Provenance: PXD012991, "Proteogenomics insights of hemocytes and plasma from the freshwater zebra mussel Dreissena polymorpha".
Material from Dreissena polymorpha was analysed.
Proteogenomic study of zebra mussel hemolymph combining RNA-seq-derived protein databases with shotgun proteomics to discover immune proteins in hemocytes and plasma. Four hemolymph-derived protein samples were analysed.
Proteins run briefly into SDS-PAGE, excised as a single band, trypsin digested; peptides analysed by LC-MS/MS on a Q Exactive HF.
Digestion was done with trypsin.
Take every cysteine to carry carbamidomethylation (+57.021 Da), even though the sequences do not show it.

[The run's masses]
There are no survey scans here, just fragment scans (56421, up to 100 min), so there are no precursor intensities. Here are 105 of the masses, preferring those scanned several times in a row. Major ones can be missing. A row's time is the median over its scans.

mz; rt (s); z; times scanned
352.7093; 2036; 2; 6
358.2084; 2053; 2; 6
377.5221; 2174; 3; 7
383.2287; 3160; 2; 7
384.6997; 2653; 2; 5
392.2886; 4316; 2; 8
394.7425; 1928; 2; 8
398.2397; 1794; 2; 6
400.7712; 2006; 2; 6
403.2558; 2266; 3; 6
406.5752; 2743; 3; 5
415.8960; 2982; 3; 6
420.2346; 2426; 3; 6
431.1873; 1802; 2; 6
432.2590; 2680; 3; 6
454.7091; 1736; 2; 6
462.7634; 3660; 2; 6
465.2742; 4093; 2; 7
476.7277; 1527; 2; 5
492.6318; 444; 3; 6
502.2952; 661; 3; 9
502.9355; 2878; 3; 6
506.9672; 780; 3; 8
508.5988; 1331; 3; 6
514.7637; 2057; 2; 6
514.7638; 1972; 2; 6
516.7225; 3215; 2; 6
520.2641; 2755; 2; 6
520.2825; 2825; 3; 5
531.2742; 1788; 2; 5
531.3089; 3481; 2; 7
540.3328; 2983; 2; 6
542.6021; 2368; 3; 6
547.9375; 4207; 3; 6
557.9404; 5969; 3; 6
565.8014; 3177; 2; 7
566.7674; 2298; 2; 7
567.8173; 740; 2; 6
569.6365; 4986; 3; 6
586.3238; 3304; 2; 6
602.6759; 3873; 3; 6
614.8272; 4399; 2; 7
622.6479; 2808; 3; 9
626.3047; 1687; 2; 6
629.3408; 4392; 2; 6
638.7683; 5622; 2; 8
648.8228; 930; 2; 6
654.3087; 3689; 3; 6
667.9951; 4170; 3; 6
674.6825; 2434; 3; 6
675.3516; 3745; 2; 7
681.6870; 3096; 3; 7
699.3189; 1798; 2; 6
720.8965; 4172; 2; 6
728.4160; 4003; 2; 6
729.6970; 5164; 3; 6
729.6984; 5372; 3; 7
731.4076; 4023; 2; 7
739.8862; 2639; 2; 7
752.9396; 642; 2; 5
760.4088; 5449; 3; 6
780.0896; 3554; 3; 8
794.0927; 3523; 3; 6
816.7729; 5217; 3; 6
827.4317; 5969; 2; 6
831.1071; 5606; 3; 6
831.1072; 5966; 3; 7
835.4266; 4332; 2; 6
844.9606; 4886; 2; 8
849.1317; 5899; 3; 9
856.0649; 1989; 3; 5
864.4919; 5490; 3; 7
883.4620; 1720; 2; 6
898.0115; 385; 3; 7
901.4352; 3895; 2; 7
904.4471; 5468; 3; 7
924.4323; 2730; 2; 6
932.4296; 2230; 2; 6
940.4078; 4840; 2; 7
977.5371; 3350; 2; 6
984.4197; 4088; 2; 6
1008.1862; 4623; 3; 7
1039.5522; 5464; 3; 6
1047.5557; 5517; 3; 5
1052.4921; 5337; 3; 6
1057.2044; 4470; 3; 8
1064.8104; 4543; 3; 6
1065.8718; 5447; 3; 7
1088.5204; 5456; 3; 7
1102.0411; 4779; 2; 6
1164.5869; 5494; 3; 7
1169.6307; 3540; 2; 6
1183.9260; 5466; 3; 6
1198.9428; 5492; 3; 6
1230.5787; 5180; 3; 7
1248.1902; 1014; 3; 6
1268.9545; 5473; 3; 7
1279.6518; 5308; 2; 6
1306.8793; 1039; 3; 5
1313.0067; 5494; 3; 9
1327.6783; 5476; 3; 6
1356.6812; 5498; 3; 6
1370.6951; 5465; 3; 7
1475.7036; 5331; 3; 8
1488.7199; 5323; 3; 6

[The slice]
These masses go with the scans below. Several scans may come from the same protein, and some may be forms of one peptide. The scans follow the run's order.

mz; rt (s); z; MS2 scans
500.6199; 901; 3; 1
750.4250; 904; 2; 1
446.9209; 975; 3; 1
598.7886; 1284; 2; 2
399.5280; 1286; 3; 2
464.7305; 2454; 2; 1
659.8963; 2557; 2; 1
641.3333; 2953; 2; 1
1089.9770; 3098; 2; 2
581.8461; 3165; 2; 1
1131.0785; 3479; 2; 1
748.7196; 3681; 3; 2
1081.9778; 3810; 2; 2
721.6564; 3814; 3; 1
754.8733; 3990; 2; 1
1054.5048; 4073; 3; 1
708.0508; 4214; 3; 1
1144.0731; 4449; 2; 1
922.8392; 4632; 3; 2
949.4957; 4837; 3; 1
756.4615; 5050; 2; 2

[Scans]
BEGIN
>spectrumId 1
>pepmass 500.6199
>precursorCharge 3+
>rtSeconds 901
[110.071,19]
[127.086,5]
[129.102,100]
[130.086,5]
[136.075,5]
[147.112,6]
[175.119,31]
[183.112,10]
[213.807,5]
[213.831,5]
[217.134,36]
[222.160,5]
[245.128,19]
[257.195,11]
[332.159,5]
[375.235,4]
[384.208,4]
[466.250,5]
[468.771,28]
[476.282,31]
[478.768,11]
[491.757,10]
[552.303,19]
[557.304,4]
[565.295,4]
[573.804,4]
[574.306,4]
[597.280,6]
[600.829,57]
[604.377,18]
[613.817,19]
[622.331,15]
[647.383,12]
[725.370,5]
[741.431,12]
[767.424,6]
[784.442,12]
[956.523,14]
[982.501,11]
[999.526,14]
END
First choice: KKPFSQHK[Carbamyl]TSLR [uncertain, 60%] / KK[Carbamyl]PFSQHKTSLR [outside chance, 15%]
From: Large ribosomal subunit protein eL6 (DPMN_010615, A0A9D4RZ92), if the peptide is right
Marked peaks (first sequence): H immonium = 110.071, b2^2 = 129.102, y1 = 175.119, int. PF-CO = 217.134, int. PF = 245.128, b2 = 257.195, int. PFS = 332.159, y3 = 375.235, y6-NH3^2 = 384.208, y4 = 476.282, y8-NH3^2 = 491.757, y9-NH3^2 = 565.295, y9^2 = 573.804, y9^2+i = 574.306, int. PFSQH = 597.280, y10-NH3^2 = 613.817, y10^2 = 622.331, y5 = 647.383, y6 = 784.442, y8-NH3 = 982.501, y8 = 999.526

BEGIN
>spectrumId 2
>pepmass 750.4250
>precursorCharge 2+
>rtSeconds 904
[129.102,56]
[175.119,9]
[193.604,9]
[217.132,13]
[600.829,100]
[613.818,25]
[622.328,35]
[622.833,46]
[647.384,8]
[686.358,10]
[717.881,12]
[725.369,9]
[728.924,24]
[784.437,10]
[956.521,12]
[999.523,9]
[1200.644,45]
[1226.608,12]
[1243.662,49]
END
First choice: KKPFSQHK[Carbamyl]TSLR [outside chance, 35%]
From: Large ribosomal subunit protein eL6 (DPMN_010615, A0A9D4RZ92), if the peptide is right
Marked peaks: y1 = 175.119, y10-NH3^2 = 613.818, y10^2 = 622.328, y10^2+i = 622.833, y5 = 647.384, y6 = 784.437, y8 = 999.523, y10-NH3 = 1226.608, y10 = 1243.662

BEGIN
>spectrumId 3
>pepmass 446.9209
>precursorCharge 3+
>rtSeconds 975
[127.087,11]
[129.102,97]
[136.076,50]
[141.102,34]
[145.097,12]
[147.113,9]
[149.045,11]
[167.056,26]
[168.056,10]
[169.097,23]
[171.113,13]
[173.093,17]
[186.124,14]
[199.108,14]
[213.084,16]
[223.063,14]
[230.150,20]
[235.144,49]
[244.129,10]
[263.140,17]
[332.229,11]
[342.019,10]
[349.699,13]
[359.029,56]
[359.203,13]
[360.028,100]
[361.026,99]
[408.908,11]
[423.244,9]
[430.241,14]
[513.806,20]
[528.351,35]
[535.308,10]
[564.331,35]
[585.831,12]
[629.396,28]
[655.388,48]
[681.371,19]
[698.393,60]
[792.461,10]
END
First choice: APTAATKPK[Carbamyl]APSR [uncertain, 40%]
From: Large ribosomal subunit protein eL6 (DPMN_010615, A0A9D4RZ92), if the peptide is right
Marked peaks: a2 = 141.102, b2 = 169.097, y6^2 = 349.699, y3 = 359.203, y12^3 = 423.244, y4 = 430.241, y10^2 = 535.308, y11^2 = 585.831, y6-NH3 = 681.371, y6 = 698.393

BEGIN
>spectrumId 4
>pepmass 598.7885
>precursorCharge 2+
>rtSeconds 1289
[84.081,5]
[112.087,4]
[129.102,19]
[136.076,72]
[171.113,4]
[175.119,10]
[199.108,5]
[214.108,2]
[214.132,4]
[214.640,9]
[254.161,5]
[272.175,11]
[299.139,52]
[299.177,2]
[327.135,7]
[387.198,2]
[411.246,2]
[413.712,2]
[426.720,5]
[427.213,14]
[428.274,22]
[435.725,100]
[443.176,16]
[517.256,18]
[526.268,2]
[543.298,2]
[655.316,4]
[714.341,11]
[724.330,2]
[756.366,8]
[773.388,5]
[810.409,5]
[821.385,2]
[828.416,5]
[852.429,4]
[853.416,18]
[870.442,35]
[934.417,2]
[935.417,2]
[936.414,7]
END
First choice: YYPTEDRPR [secure, 99%]
From: Large ribosomal subunit protein eL6 (DPMN_010615, A0A9D4RZ92)
Marked peaks: R-NH3 immonium = 112.087, Y immonium = 136.076, int. PT-CO = 171.113, y1 = 175.119, int. PT = 199.108, y2-H2O = 254.161, y2 = 272.175, a2 = 299.139, b2 = 327.135, y6^2 = 387.198, y3-NH3 = 411.246, y7-H2O^2 = 426.720, y7-NH3^2 = 427.213, y3 = 428.274, y7^2 = 435.725, int. PTED = 443.176, y8^2 = 517.256, y4-NH3 = 526.268, y4 = 543.298, y5-NH3 = 655.316, y6-NH3 = 756.366, y6 = 773.388, y7-H2O = 852.429, y7-NH3 = 853.416, y7 = 870.442

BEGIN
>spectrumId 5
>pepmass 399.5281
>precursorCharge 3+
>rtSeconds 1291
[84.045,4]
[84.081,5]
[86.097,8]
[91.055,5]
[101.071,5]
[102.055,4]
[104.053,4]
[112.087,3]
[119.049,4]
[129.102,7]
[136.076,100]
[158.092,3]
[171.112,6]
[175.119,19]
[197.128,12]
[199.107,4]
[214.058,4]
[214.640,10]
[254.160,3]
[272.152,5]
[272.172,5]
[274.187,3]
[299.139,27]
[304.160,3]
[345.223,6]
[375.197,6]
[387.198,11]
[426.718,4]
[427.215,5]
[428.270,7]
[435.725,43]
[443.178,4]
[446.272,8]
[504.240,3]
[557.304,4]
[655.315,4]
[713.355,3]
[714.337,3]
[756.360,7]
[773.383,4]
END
The same neutral mass as scan 4, at another charge and at about the same time. The peaks in common include scan 4's y1, y2, y3, y6, y6^2 and y7^2.
First choice: YYPTEDRPR [secure, 99%]
From: Large ribosomal subunit protein eL6 (DPMN_010615, A0A9D4RZ92)
Marked peaks: E-H2O immonium = 84.045, E immonium = 102.055, R-NH3 immonium = 112.087, Y immonium = 136.076, y1-NH3 = 158.092, int. PT-CO = 171.112, y1 = 175.119, int. PT = 199.107, y3^2 = 214.640, y2-H2O = 254.160, y4^2 = 272.152, y2 = 272.172, a2 = 299.139, y6^2 = 387.198, y7-H2O^2 = 426.718, y7-NH3^2 = 427.215, y3 = 428.270, y7^2 = 435.725, int. PTED = 443.178, y5-NH3 = 655.315, y6-NH3 = 756.360, y6 = 773.383

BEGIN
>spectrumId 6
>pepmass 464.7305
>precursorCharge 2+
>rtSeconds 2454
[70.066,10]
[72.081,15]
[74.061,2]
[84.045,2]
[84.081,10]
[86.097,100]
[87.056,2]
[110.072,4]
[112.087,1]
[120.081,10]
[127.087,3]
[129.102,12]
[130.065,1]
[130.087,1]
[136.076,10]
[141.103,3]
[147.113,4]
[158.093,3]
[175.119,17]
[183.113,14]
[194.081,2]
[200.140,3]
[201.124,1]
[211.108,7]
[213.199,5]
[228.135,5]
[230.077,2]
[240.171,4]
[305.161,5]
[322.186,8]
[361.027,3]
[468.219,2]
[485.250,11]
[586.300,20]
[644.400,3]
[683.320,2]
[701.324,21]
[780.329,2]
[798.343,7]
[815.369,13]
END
First choice: LNDTYFR [secure, 99%]
From: Large ribosomal subunit protein eL6 (DPMN_010615, A0A9D4RZ92)
Marked peaks: T immonium = 74.061, L/I immonium = 86.097, N immonium = 87.056, R-NH3 immonium = 112.087, F immonium = 120.081, Y immonium = 136.076, y1-NH3 = 158.093, y1 = 175.119, a2 = 200.140, b2-NH3 = 211.108, b2 = 228.135, int. ND = 230.077, y2-NH3 = 305.161, y2 = 322.186, y3-NH3 = 468.219, y3 = 485.250, y4 = 586.300, y5-H2O = 683.320, y5 = 701.324, y6-NH3 = 798.343, y6 = 815.369

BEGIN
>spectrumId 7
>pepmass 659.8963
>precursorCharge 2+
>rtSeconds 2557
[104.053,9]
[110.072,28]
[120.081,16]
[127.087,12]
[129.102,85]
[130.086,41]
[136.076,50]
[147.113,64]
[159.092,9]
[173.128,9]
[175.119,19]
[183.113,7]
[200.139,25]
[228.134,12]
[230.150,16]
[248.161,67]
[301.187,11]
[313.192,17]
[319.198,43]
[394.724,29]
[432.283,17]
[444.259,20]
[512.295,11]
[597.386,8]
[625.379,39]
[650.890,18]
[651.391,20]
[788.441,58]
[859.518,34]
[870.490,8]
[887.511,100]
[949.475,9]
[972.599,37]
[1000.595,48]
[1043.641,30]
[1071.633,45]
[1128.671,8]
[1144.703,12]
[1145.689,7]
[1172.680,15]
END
First choice: RINQIYVIATK [secure, 99%]
From: Large ribosomal subunit protein eL6 (DPMN_010615, A0A9D4RZ92)
Marked peaks: y1-H2O = 129.102, y1-NH3 = 130.086, Y immonium = 136.076, y1 = 147.113, int. IN-CO = 200.139, int. IN = 228.134, y2-H2O = 230.150, y2 = 248.161, y3-H2O = 301.187, b5^2 = 313.192, y3 = 319.198, b6^2 = 394.724, y4 = 432.283, b7^2 = 444.259, b4 = 512.295, a5 = 597.386, b5 = 625.379, parent-H2O^2 = 650.890, parent-H2O^2+i = 651.391, b6 = 788.441, a7 = 859.518, b7-NH3 = 870.490, b7 = 887.511, a8 = 972.599, b8 = 1000.595, a9 = 1043.641, b9 = 1071.633, b10 = 1172.680

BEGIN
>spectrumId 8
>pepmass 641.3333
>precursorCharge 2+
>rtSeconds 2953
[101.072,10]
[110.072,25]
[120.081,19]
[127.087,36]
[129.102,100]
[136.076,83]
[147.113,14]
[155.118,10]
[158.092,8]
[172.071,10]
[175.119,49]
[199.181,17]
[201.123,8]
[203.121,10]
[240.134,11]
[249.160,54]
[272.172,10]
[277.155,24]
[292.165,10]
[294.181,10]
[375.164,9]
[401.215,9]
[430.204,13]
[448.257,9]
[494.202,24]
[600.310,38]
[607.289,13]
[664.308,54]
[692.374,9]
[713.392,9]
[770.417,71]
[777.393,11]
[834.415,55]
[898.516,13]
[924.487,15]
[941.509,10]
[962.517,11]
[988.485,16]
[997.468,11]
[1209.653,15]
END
First choice: IYK[Carbamyl]GIGIGM[Oxidation]DR [probable, 90%]
From: Pyruvate kinase (DPMN_181123, A0A9D4I507)
Marked peaks: Y immonium = 136.076, y1-NH3 = 158.092, y1 = 175.119, a2 = 249.160, b2 = 277.155, y4-CH4SO = 430.204, b3 = 448.257, y4 = 494.202, y6-CH4SO = 600.310, y5 = 607.289, y6 = 664.308, y7-CH4SO = 713.392, y8-CH4SO = 770.417, y7 = 777.393, y8 = 834.415, y9-NH3 = 988.485

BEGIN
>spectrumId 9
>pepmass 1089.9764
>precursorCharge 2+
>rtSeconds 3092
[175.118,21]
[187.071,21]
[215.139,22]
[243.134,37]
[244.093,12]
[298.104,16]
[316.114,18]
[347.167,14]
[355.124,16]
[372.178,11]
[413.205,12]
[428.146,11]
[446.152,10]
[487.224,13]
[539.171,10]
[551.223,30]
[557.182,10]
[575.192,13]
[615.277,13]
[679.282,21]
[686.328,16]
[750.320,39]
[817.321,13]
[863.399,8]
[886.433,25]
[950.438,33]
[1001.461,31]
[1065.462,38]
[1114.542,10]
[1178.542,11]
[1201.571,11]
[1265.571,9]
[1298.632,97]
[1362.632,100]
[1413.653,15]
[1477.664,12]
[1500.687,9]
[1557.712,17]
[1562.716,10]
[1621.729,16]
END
First choice: IEEGEGSDPSIDSLAQGM[Oxidation]GDR [secure, 99%]
From: Pyruvate kinase (DPMN_181123, A0A9D4I507)
Marked peaks: y1 = 175.118, int. EG = 187.071, a2 = 215.139, b2 = 243.134, int. GEG = 244.093, int. EEG-H2O = 298.104, int. EEG = 316.114, y3 = 347.167, b3 = 372.178, int. DPSI = 413.205, y5-CH4SO = 487.224, y5 = 551.223, y6 = 679.282, y7 = 750.320, b8 = 817.321, y8 = 863.399, y9-CH4SO = 886.433, y9 = 950.438, y10-CH4SO = 1001.461, y10 = 1065.462, y11-CH4SO = 1114.542, y11 = 1178.542, y12 = 1265.571, y13-CH4SO = 1298.632, y13 = 1362.632, y14-CH4SO = 1413.653, y14 = 1477.664, b15 = 1500.687, y16-CH4SO = 1557.712, y16 = 1621.729

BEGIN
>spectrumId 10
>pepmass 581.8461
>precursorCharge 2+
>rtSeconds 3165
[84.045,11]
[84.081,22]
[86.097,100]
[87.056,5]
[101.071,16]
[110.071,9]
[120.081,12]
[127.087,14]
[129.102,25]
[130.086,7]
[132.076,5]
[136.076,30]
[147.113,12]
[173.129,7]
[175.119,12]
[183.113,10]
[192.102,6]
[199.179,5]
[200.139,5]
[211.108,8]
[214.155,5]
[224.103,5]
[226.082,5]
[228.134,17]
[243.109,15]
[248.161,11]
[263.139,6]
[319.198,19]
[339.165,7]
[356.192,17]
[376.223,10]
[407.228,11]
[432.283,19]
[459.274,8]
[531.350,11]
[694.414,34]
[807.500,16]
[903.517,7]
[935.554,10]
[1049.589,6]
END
Against scan 7, the neutral mass is about 156.10 Da lighter. Recurring here: scan 7's y1, y2, y3 and y4. Shifted by that mass: that scan's b4 to 356.192 (b3 here).
First choice: INQIYVIATK [secure, 99%]
From: Large ribosomal subunit protein eL6 (DPMN_010615, A0A9D4RZ92)
Marked peaks: Q-NH3 immonium = 84.045, K-NH3 immonium = 84.081, L/I immonium = 86.097, N immonium = 87.056, Q immonium = 101.071, y1-H2O = 129.102, y1-NH3 = 130.086, Y immonium = 136.076, y1 = 147.113, a2 = 200.139, b2-NH3 = 211.108, b2 = 228.134, int. NQ = 243.109, y2 = 248.161, int. YV = 263.139, y3 = 319.198, b3-NH3 = 339.165, b3 = 356.192, int. IYV = 376.223, y4 = 432.283, y8-H2O^2 = 459.274, y5 = 531.350, y6 = 694.414, y7 = 807.500, y8 = 935.554

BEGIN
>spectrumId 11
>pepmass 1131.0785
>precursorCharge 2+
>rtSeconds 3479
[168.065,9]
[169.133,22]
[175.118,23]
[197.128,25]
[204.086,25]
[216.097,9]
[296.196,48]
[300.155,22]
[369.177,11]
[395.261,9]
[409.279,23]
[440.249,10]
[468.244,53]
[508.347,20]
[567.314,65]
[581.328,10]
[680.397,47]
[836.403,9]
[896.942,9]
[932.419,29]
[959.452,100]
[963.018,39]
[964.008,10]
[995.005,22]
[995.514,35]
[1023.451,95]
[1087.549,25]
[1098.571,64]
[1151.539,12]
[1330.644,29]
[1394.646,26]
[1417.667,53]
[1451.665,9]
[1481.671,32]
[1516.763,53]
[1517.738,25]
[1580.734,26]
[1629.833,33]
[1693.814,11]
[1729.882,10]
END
First choice: VGDPVVIVSGWKPGSGSTNTM[Oxidation]R isolated at M+1 [favoured, 70%] / VGDPVVIVSGWKP[Oxidation]GSGSTNTMR isolated at M+1 [outside chance, 15%]
From: Pyruvate kinase (DPMN_181123, A0A9D4I507)
Marked peaks (first sequence): y1 = 175.118, int. PVV = 296.196, b4 = 369.177, int. PVVI = 409.279, a5 = 440.249, b5 = 468.244, int. PVVIV = 508.347, b6 = 567.314, b7 = 680.397, y17^2 = 896.942, y10-CH4SO = 959.452, y19-CH4SO^2 = 963.018, y19^2 = 995.005, y19^2+i = 995.514, y10 = 1023.451, y11-CH4SO = 1087.549, parent-CH4SO^2 = 1098.571, y11 = 1151.539, y13-CH4SO = 1330.644, y13 = 1394.646, y14-CH4SO = 1417.667, y14 = 1481.671, y15 = 1580.734, y16-CH4SO = 1629.833, y16 = 1693.814

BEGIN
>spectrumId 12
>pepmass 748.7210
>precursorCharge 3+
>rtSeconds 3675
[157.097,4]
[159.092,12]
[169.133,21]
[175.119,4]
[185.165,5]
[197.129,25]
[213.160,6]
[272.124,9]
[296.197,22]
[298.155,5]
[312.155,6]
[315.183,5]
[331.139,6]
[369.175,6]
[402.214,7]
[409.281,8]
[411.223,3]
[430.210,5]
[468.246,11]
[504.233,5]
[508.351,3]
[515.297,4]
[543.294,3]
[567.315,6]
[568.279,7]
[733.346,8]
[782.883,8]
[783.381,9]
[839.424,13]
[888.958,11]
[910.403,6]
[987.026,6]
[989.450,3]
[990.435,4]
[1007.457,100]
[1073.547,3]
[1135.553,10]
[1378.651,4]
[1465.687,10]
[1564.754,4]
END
First choice: VGDPVVIVSGWKPGSGSTNTMR [secure, 99%]
From: Pyruvate kinase (DPMN_181123, A0A9D4I507)
Marked peaks: b2 = 157.097, W immonium = 159.092, int. PV-CO = 169.133, y1 = 175.119, int. VI-CO = 185.165, int. PV = 197.129, int. VI = 213.160, b3 = 272.124, int. PVV = 296.197, int. DPV = 312.155, int. WK = 315.183, int. SGW = 331.139, b4 = 369.175, int. PVVI = 409.281, int. DPVV = 411.223, int. VSGW = 430.210, b5 = 468.246, y10^2 = 504.233, int. PVVIV = 508.351, b6 = 567.315, y11^2 = 568.279, y14^2 = 733.346, y15^2 = 782.883, y15^2+i = 783.381, y16^2 = 839.424, y17^2 = 888.958, y9 = 910.403, y19^2 = 987.026, y10-H2O = 989.450, y10-NH3 = 990.435, y10 = 1007.457, y11 = 1135.553, y13 = 1378.651, y14 = 1465.687, y15 = 1564.754

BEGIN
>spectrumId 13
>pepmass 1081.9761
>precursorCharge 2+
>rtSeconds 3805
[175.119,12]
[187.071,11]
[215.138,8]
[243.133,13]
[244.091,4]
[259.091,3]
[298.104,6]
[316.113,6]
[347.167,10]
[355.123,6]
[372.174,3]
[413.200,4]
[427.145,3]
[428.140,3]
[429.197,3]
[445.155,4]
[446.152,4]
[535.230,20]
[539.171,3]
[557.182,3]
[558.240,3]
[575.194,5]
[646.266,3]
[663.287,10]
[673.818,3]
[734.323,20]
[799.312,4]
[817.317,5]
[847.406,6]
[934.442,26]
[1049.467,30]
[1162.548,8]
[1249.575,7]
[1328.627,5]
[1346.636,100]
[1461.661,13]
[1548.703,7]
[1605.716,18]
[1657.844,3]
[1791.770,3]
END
Relative to scan 9, the neutral mass is about 16.00 Da lighter. Shared peaks include that scan's b2, b3, b8, y1 and y3. Moved by the same mass: that scan's y5 to 535.230, y6 to 663.287, y7 to 734.323, y8 to 847.406, y9 to 934.442.
First choice: IEEGEGSDPSIDSLAQGMGDR [secure, 99%]
From: Pyruvate kinase (DPMN_181123, A0A9D4I507)
Marked peaks: y1 = 175.119, int. EG = 187.071, a2 = 215.138, b2 = 243.133, int. GEG = 244.091, int. EE = 259.091, int. EEG-H2O = 298.104, int. EEG = 316.113, y3 = 347.167, b3 = 372.174, int. DPSI = 413.200, b4 = 429.197, int. EEGE = 445.155, y5 = 535.230, b5 = 558.240, y6-NH3 = 646.266, y6 = 663.287, y13^2 = 673.818, y7 = 734.323, b8-H2O = 799.312, b8 = 817.317, y8 = 847.406, y9 = 934.442, y10 = 1049.467, y11 = 1162.548, y12 = 1249.575, y13-H2O = 1328.627, y13 = 1346.636, y14 = 1461.661, y15 = 1548.703, y16 = 1605.716, y18 = 1791.770

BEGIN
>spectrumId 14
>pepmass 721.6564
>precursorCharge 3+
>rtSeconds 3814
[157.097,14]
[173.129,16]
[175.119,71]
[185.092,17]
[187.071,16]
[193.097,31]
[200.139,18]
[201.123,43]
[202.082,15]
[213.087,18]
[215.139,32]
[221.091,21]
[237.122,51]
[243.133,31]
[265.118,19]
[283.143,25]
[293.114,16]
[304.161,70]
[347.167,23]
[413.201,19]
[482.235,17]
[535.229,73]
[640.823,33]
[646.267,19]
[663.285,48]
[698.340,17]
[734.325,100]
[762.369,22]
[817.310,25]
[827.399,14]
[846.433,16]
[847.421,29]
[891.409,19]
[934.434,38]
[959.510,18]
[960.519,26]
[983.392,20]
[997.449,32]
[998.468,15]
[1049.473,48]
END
Same neutral mass as scan 13, in a different charge state and at about the same time. Recurring here: scan 13's b8, y1, y3, y5, y6, y7, y9 and y10.
First choice: IEEGEGSDPSIDSLAQGMGDR [secure, 99%]
From: Pyruvate kinase (DPMN_181123, A0A9D4I507)
Marked peaks: int. PS-CO = 157.097, int. SI-CO = 173.129, y1 = 175.119, int. PS = 185.092, int. EG = 187.071, int. SI = 201.123, int. DP = 213.087, a2 = 215.139, b2 = 243.133, y3 = 347.167, int. DPSI = 413.201, y5 = 535.229, y6-NH3 = 646.267, y6 = 663.285, y7 = 734.325, b8 = 817.310, y9 = 934.434, b10-H2O = 983.392, y10 = 1049.473

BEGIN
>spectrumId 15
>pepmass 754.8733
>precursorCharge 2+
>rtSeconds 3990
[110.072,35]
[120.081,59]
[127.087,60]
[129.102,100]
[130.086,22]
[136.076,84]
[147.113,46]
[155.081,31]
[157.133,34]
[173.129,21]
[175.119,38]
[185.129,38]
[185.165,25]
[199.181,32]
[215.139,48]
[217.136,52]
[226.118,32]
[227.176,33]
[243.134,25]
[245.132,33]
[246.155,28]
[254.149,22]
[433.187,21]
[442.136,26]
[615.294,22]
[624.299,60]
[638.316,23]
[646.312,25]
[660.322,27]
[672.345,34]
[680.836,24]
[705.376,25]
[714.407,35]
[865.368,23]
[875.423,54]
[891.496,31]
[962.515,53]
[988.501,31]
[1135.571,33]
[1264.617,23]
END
First choice: MLEFINEGETVAR [secure, 99%]
From: GYF domain-containing protein (DPMN_000703, A0A9D4MK93)
Marked peaks: F immonium = 120.081, y1 = 175.119, a2 = 217.136, b2 = 245.132, y2 = 246.155, y11-NH3^2 = 624.299, y12-NH3^2 = 680.836, y8 = 875.423, y9 = 988.501, y10 = 1135.571, y11 = 1264.617

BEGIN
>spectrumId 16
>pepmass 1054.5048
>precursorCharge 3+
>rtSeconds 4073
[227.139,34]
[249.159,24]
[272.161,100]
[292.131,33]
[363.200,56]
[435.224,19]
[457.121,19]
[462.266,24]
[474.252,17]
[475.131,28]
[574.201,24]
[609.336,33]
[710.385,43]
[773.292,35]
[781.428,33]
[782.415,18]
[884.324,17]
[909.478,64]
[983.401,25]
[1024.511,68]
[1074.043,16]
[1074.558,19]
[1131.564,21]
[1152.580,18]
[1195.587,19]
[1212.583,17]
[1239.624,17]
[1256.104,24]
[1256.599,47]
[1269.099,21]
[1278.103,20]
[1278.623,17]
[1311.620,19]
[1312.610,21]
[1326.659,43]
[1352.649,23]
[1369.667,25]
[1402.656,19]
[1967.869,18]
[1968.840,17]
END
First choice: unknown

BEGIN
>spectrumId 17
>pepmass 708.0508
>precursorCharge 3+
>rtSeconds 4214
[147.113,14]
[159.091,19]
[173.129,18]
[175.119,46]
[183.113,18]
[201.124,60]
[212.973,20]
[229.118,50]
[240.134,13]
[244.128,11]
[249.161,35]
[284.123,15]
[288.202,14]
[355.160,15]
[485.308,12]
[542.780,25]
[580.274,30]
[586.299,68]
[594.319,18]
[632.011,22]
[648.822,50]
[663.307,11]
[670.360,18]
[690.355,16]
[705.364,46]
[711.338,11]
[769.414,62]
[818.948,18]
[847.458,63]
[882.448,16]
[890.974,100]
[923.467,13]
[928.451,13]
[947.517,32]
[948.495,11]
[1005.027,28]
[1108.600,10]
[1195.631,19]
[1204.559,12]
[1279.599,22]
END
First choice: IDISGVKLPDRLNDTYFR [secure, 99%]
From: Large ribosomal subunit protein eL6 (DPMN_010615, A0A9D4RZ92)
Marked peaks: y1 = 175.119, a2 = 201.124, b2 = 229.118, int. SGV = 244.128, y8^2 = 542.780, y4 = 586.299, y15^3 = 594.319, y16^3 = 632.011, y10^2 = 648.822, y17^3 = 670.360, y11^2 = 705.364, y12^2 = 769.414, y13^2 = 818.948, y14^2 = 847.458, y15^2 = 890.974, y7 = 928.451, y16^2 = 947.517, y17^2 = 1005.027, y10-NH3 = 1279.599

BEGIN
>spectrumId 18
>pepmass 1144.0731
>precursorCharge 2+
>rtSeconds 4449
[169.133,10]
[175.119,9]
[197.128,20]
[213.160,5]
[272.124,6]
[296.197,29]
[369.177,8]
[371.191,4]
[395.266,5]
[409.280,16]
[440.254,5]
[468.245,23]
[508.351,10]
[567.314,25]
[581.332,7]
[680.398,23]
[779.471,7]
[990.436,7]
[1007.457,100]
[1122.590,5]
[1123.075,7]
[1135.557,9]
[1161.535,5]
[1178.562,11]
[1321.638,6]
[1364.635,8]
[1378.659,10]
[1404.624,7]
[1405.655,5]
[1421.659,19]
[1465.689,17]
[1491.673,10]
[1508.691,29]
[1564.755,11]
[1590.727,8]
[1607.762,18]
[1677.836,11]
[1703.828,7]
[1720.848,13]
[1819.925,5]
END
Against scan 12, this peptide measures about 42.99 Da heavier. The peaks in common include that scan's b3, b4, b5, b6, y1 and y10. Moved by the same mass: that scan's y11 to 1178.562, y13 to 1421.659, y14 to 1508.691, y15 to 1607.762.
First choice: VGDPVVIVSGWK[Carbamyl]PGSGSTNTMR [probable, 90%]
From: Pyruvate kinase (DPMN_181123, A0A9D4I507)
Marked peaks: int. PV-CO = 169.133, y1 = 175.119, int. PV = 197.128, int. VI = 213.160, b3 = 272.124, int. PVV = 296.197, b4 = 369.177, int. PVVI = 409.280, a5 = 440.254, b5 = 468.245, int. PVVIV = 508.351, b6 = 567.314, b7 = 680.398, b8 = 779.471, y10-NH3 = 990.436, y10 = 1007.457, parent-NH3^2 = 1135.557, y11-NH3 = 1161.535, y11 = 1178.562, y12 = 1364.635, y13-NH3 = 1404.624, y13 = 1421.659, y14-NH3 = 1491.673, y14 = 1508.691, y15-NH3 = 1590.727, y15 = 1607.762, y16-NH3 = 1703.828, y16 = 1720.848, y17 = 1819.925

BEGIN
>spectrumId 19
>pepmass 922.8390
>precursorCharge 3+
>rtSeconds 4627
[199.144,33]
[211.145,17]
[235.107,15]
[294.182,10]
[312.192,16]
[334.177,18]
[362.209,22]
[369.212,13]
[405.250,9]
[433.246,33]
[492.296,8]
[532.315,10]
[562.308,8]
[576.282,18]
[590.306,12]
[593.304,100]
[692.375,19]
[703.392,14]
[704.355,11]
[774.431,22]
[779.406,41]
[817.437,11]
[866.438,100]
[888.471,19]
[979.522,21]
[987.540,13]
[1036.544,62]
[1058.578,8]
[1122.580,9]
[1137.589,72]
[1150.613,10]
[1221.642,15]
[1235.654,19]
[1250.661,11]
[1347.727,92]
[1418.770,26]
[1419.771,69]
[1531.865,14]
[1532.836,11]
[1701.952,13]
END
First choice: VVYAVNPNAHGLLAPITGISSVPSFSR [secure, 99%]
From: Pyruvate kinase (DPMN_181123, A0A9D4I507)
Marked peaks: b2 = 199.144, int. PI = 211.145, int. YA = 235.107, int. PIT-H2O = 294.182, int. PIT = 312.192, int. VYA = 334.177, b3 = 362.209, int. PITG = 369.212, a4 = 405.250, b4 = 433.246, b5 = 532.315, y5-NH3 = 576.282, int. PNAHGL = 590.306, y5 = 593.304, y6 = 692.375, y7 = 779.406, y8 = 866.438, y9 = 979.522, y10 = 1036.544, b11 = 1122.580, y11 = 1137.589, b12 = 1235.654, y12 = 1250.661, y13 = 1347.727, y14 = 1418.770, b14 = 1419.771, y15 = 1531.865, y17 = 1701.952

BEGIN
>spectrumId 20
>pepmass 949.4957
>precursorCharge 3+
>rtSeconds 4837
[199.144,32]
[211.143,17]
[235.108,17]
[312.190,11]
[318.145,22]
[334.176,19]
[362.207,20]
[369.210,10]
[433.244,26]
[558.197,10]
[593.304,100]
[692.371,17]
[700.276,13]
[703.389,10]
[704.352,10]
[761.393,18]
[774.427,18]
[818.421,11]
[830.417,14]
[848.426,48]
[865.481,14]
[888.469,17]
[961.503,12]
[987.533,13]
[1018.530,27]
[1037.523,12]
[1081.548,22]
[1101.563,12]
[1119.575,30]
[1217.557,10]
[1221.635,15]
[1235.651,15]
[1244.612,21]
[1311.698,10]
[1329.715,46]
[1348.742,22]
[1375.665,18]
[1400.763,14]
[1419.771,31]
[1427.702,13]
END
Relative to scan 19, the neutral mass is about 79.97 Da heavier. Recurring here: scan 19's b2, b3, b4, b12, b14, y5 and y6. Moved by the same mass: scan 19's y11 to 1217.557, y13 to 1427.702.
First choice: VVYAVNPNAHGLLAPITGISS[Phospho]VPSFSR [probable, 95%]
From: Pyruvate kinase (DPMN_181123, A0A9D4I507)
Marked peaks: b2 = 199.144, int. PI = 211.143, int. YA = 235.108, int. PIT = 312.190, int. VYA = 334.176, b3 = 362.207, int. PITG = 369.210, b4 = 433.244, y5 = 593.304, y6 = 692.371, y7-H3PO4 = 761.393, y8-H3PO4 = 848.426, y9-H3PO4 = 961.503, y10-H3PO4 = 1018.530, y11-H3PO4 = 1119.575, y11 = 1217.557, b12 = 1235.651, y13-H3PO4 = 1329.715, b13 = 1348.742, y14-H3PO4 = 1400.763, b14 = 1419.771, y13 = 1427.702

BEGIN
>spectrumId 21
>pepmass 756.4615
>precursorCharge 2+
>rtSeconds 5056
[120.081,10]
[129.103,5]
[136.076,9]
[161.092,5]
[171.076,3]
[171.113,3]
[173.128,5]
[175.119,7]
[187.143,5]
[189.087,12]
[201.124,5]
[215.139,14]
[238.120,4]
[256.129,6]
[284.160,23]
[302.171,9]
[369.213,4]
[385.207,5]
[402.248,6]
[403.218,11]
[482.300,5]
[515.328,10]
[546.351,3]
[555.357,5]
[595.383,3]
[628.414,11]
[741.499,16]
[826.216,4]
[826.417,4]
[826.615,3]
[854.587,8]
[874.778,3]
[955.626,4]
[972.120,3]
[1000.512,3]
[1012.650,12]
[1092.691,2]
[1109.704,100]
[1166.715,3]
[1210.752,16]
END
First choice: TSITPGTILILVAGR [secure, 99%]
From: Large ribosomal subunit protein eL6 (DPMN_010615, A0A9D4RZ92)
Marked peaks: a2 = 161.092, b2-H2O = 171.076, int. VA = 171.113, int. SI-CO = 173.128, y1 = 175.119, int. IT-CO = 187.143, b2 = 189.087, int. SI = 201.124, int. IT = 215.139, int. TPG-H2O = 238.120, int. TPG = 256.129, b3-H2O = 284.160, b3 = 302.171, int. ITPG = 369.213, b4-H2O = 385.207, y4 = 402.248, b4 = 403.218, int. PGTIL = 482.300, y5 = 515.328, y11-H2O^2 = 546.351, y11^2 = 555.357, int. PGTILI = 595.383, y6 = 628.414, y7 = 741.499, y8 = 854.587, y9 = 955.626, y10 = 1012.650, y11 = 1109.704, y12 = 1210.752

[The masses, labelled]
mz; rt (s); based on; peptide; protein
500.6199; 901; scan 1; KKPFSQHK[Carbamyl]TSLR (uncertain); Large ribosomal subunit protein eL6 (A0A9D4RZ92), if the peptide is right
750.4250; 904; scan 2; KKPFSQHK[Carbamyl]TSLR (only a guess); Large ribosomal subunit protein eL6 (A0A9D4RZ92), if the peptide is right
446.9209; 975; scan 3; APTAATKPK[Carbamyl]APSR (only a guess); Large ribosomal subunit protein eL6 (A0A9D4RZ92), if the peptide is right
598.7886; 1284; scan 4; YYPTEDRPR; Large ribosomal subunit protein eL6 (A0A9D4RZ92)
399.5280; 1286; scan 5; YYPTEDRPR; Large ribosomal subunit protein eL6 (A0A9D4RZ92)
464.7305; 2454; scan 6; LNDTYFR; Large ribosomal subunit protein eL6 (A0A9D4RZ92)
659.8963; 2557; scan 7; RINQIYVIATK; Large ribosomal subunit protein eL6 (A0A9D4RZ92)
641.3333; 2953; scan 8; IYK[Carbamyl]GIGIGM[Oxidation]DR; Pyruvate kinase (A0A9D4I507)
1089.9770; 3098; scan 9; IEEGEGSDPSIDSLAQGM[Oxidation]GDR; Pyruvate kinase (A0A9D4I507)
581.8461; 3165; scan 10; INQIYVIATK; Large ribosomal subunit protein eL6 (A0A9D4RZ92)
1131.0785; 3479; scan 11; VGDPVVIVSGWKPGSGSTNTM[Oxidation]R isolated at M+1 (site uncertain); Pyruvate kinase (A0A9D4I507)
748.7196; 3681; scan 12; VGDPVVIVSGWKPGSGSTNTMR; Pyruvate kinase (A0A9D4I507)
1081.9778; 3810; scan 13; IEEGEGSDPSIDSLAQGMGDR; Pyruvate kinase (A0A9D4I507)
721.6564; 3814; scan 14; IEEGEGSDPSIDSLAQGMGDR; Pyruvate kinase (A0A9D4I507)
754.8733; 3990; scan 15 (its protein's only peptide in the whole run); MLEFINEGETVAR; GYF domain-containing protein (A0A9D4MK93) (rests on one peptide)
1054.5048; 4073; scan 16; unassigned; -
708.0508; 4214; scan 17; IDISGVKLPDRLNDTYFR; Large ribosomal subunit protein eL6 (A0A9D4RZ92)
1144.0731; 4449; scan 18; VGDPVVIVSGWK[Carbamyl]PGSGSTNTMR; Pyruvate kinase (A0A9D4I507)
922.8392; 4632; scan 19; VVYAVNPNAHGLLAPITGISSVPSFSR; Pyruvate kinase (A0A9D4I507)
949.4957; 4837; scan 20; VVYAVNPNAHGLLAPITGISS[Phospho]VPSFSR; Pyruvate kinase (A0A9D4I507)
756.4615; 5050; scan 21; TSITPGTILILVAGR; Large ribosomal subunit protein eL6 (A0A9D4RZ92)

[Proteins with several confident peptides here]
- Scans 4, 5, 6, 7, 10, 17 and 21: 6 peptides of Large ribosomal subunit protein eL6 (DPMN_010615, A0A9D4RZ92). These scans cover residues 39-47, 65-79, 111-121 and 124-141 of its 214 residues. Scans 1, 2 and 3 may belong here too.
- Scans 8, 9, 11, 12, 13, 14, 18, 19 and 20: 4 peptides of Pyruvate kinase (DPMN_181123, A0A9D4I507). These scans cover residues 542-552 and 557-626 of its 630 residues.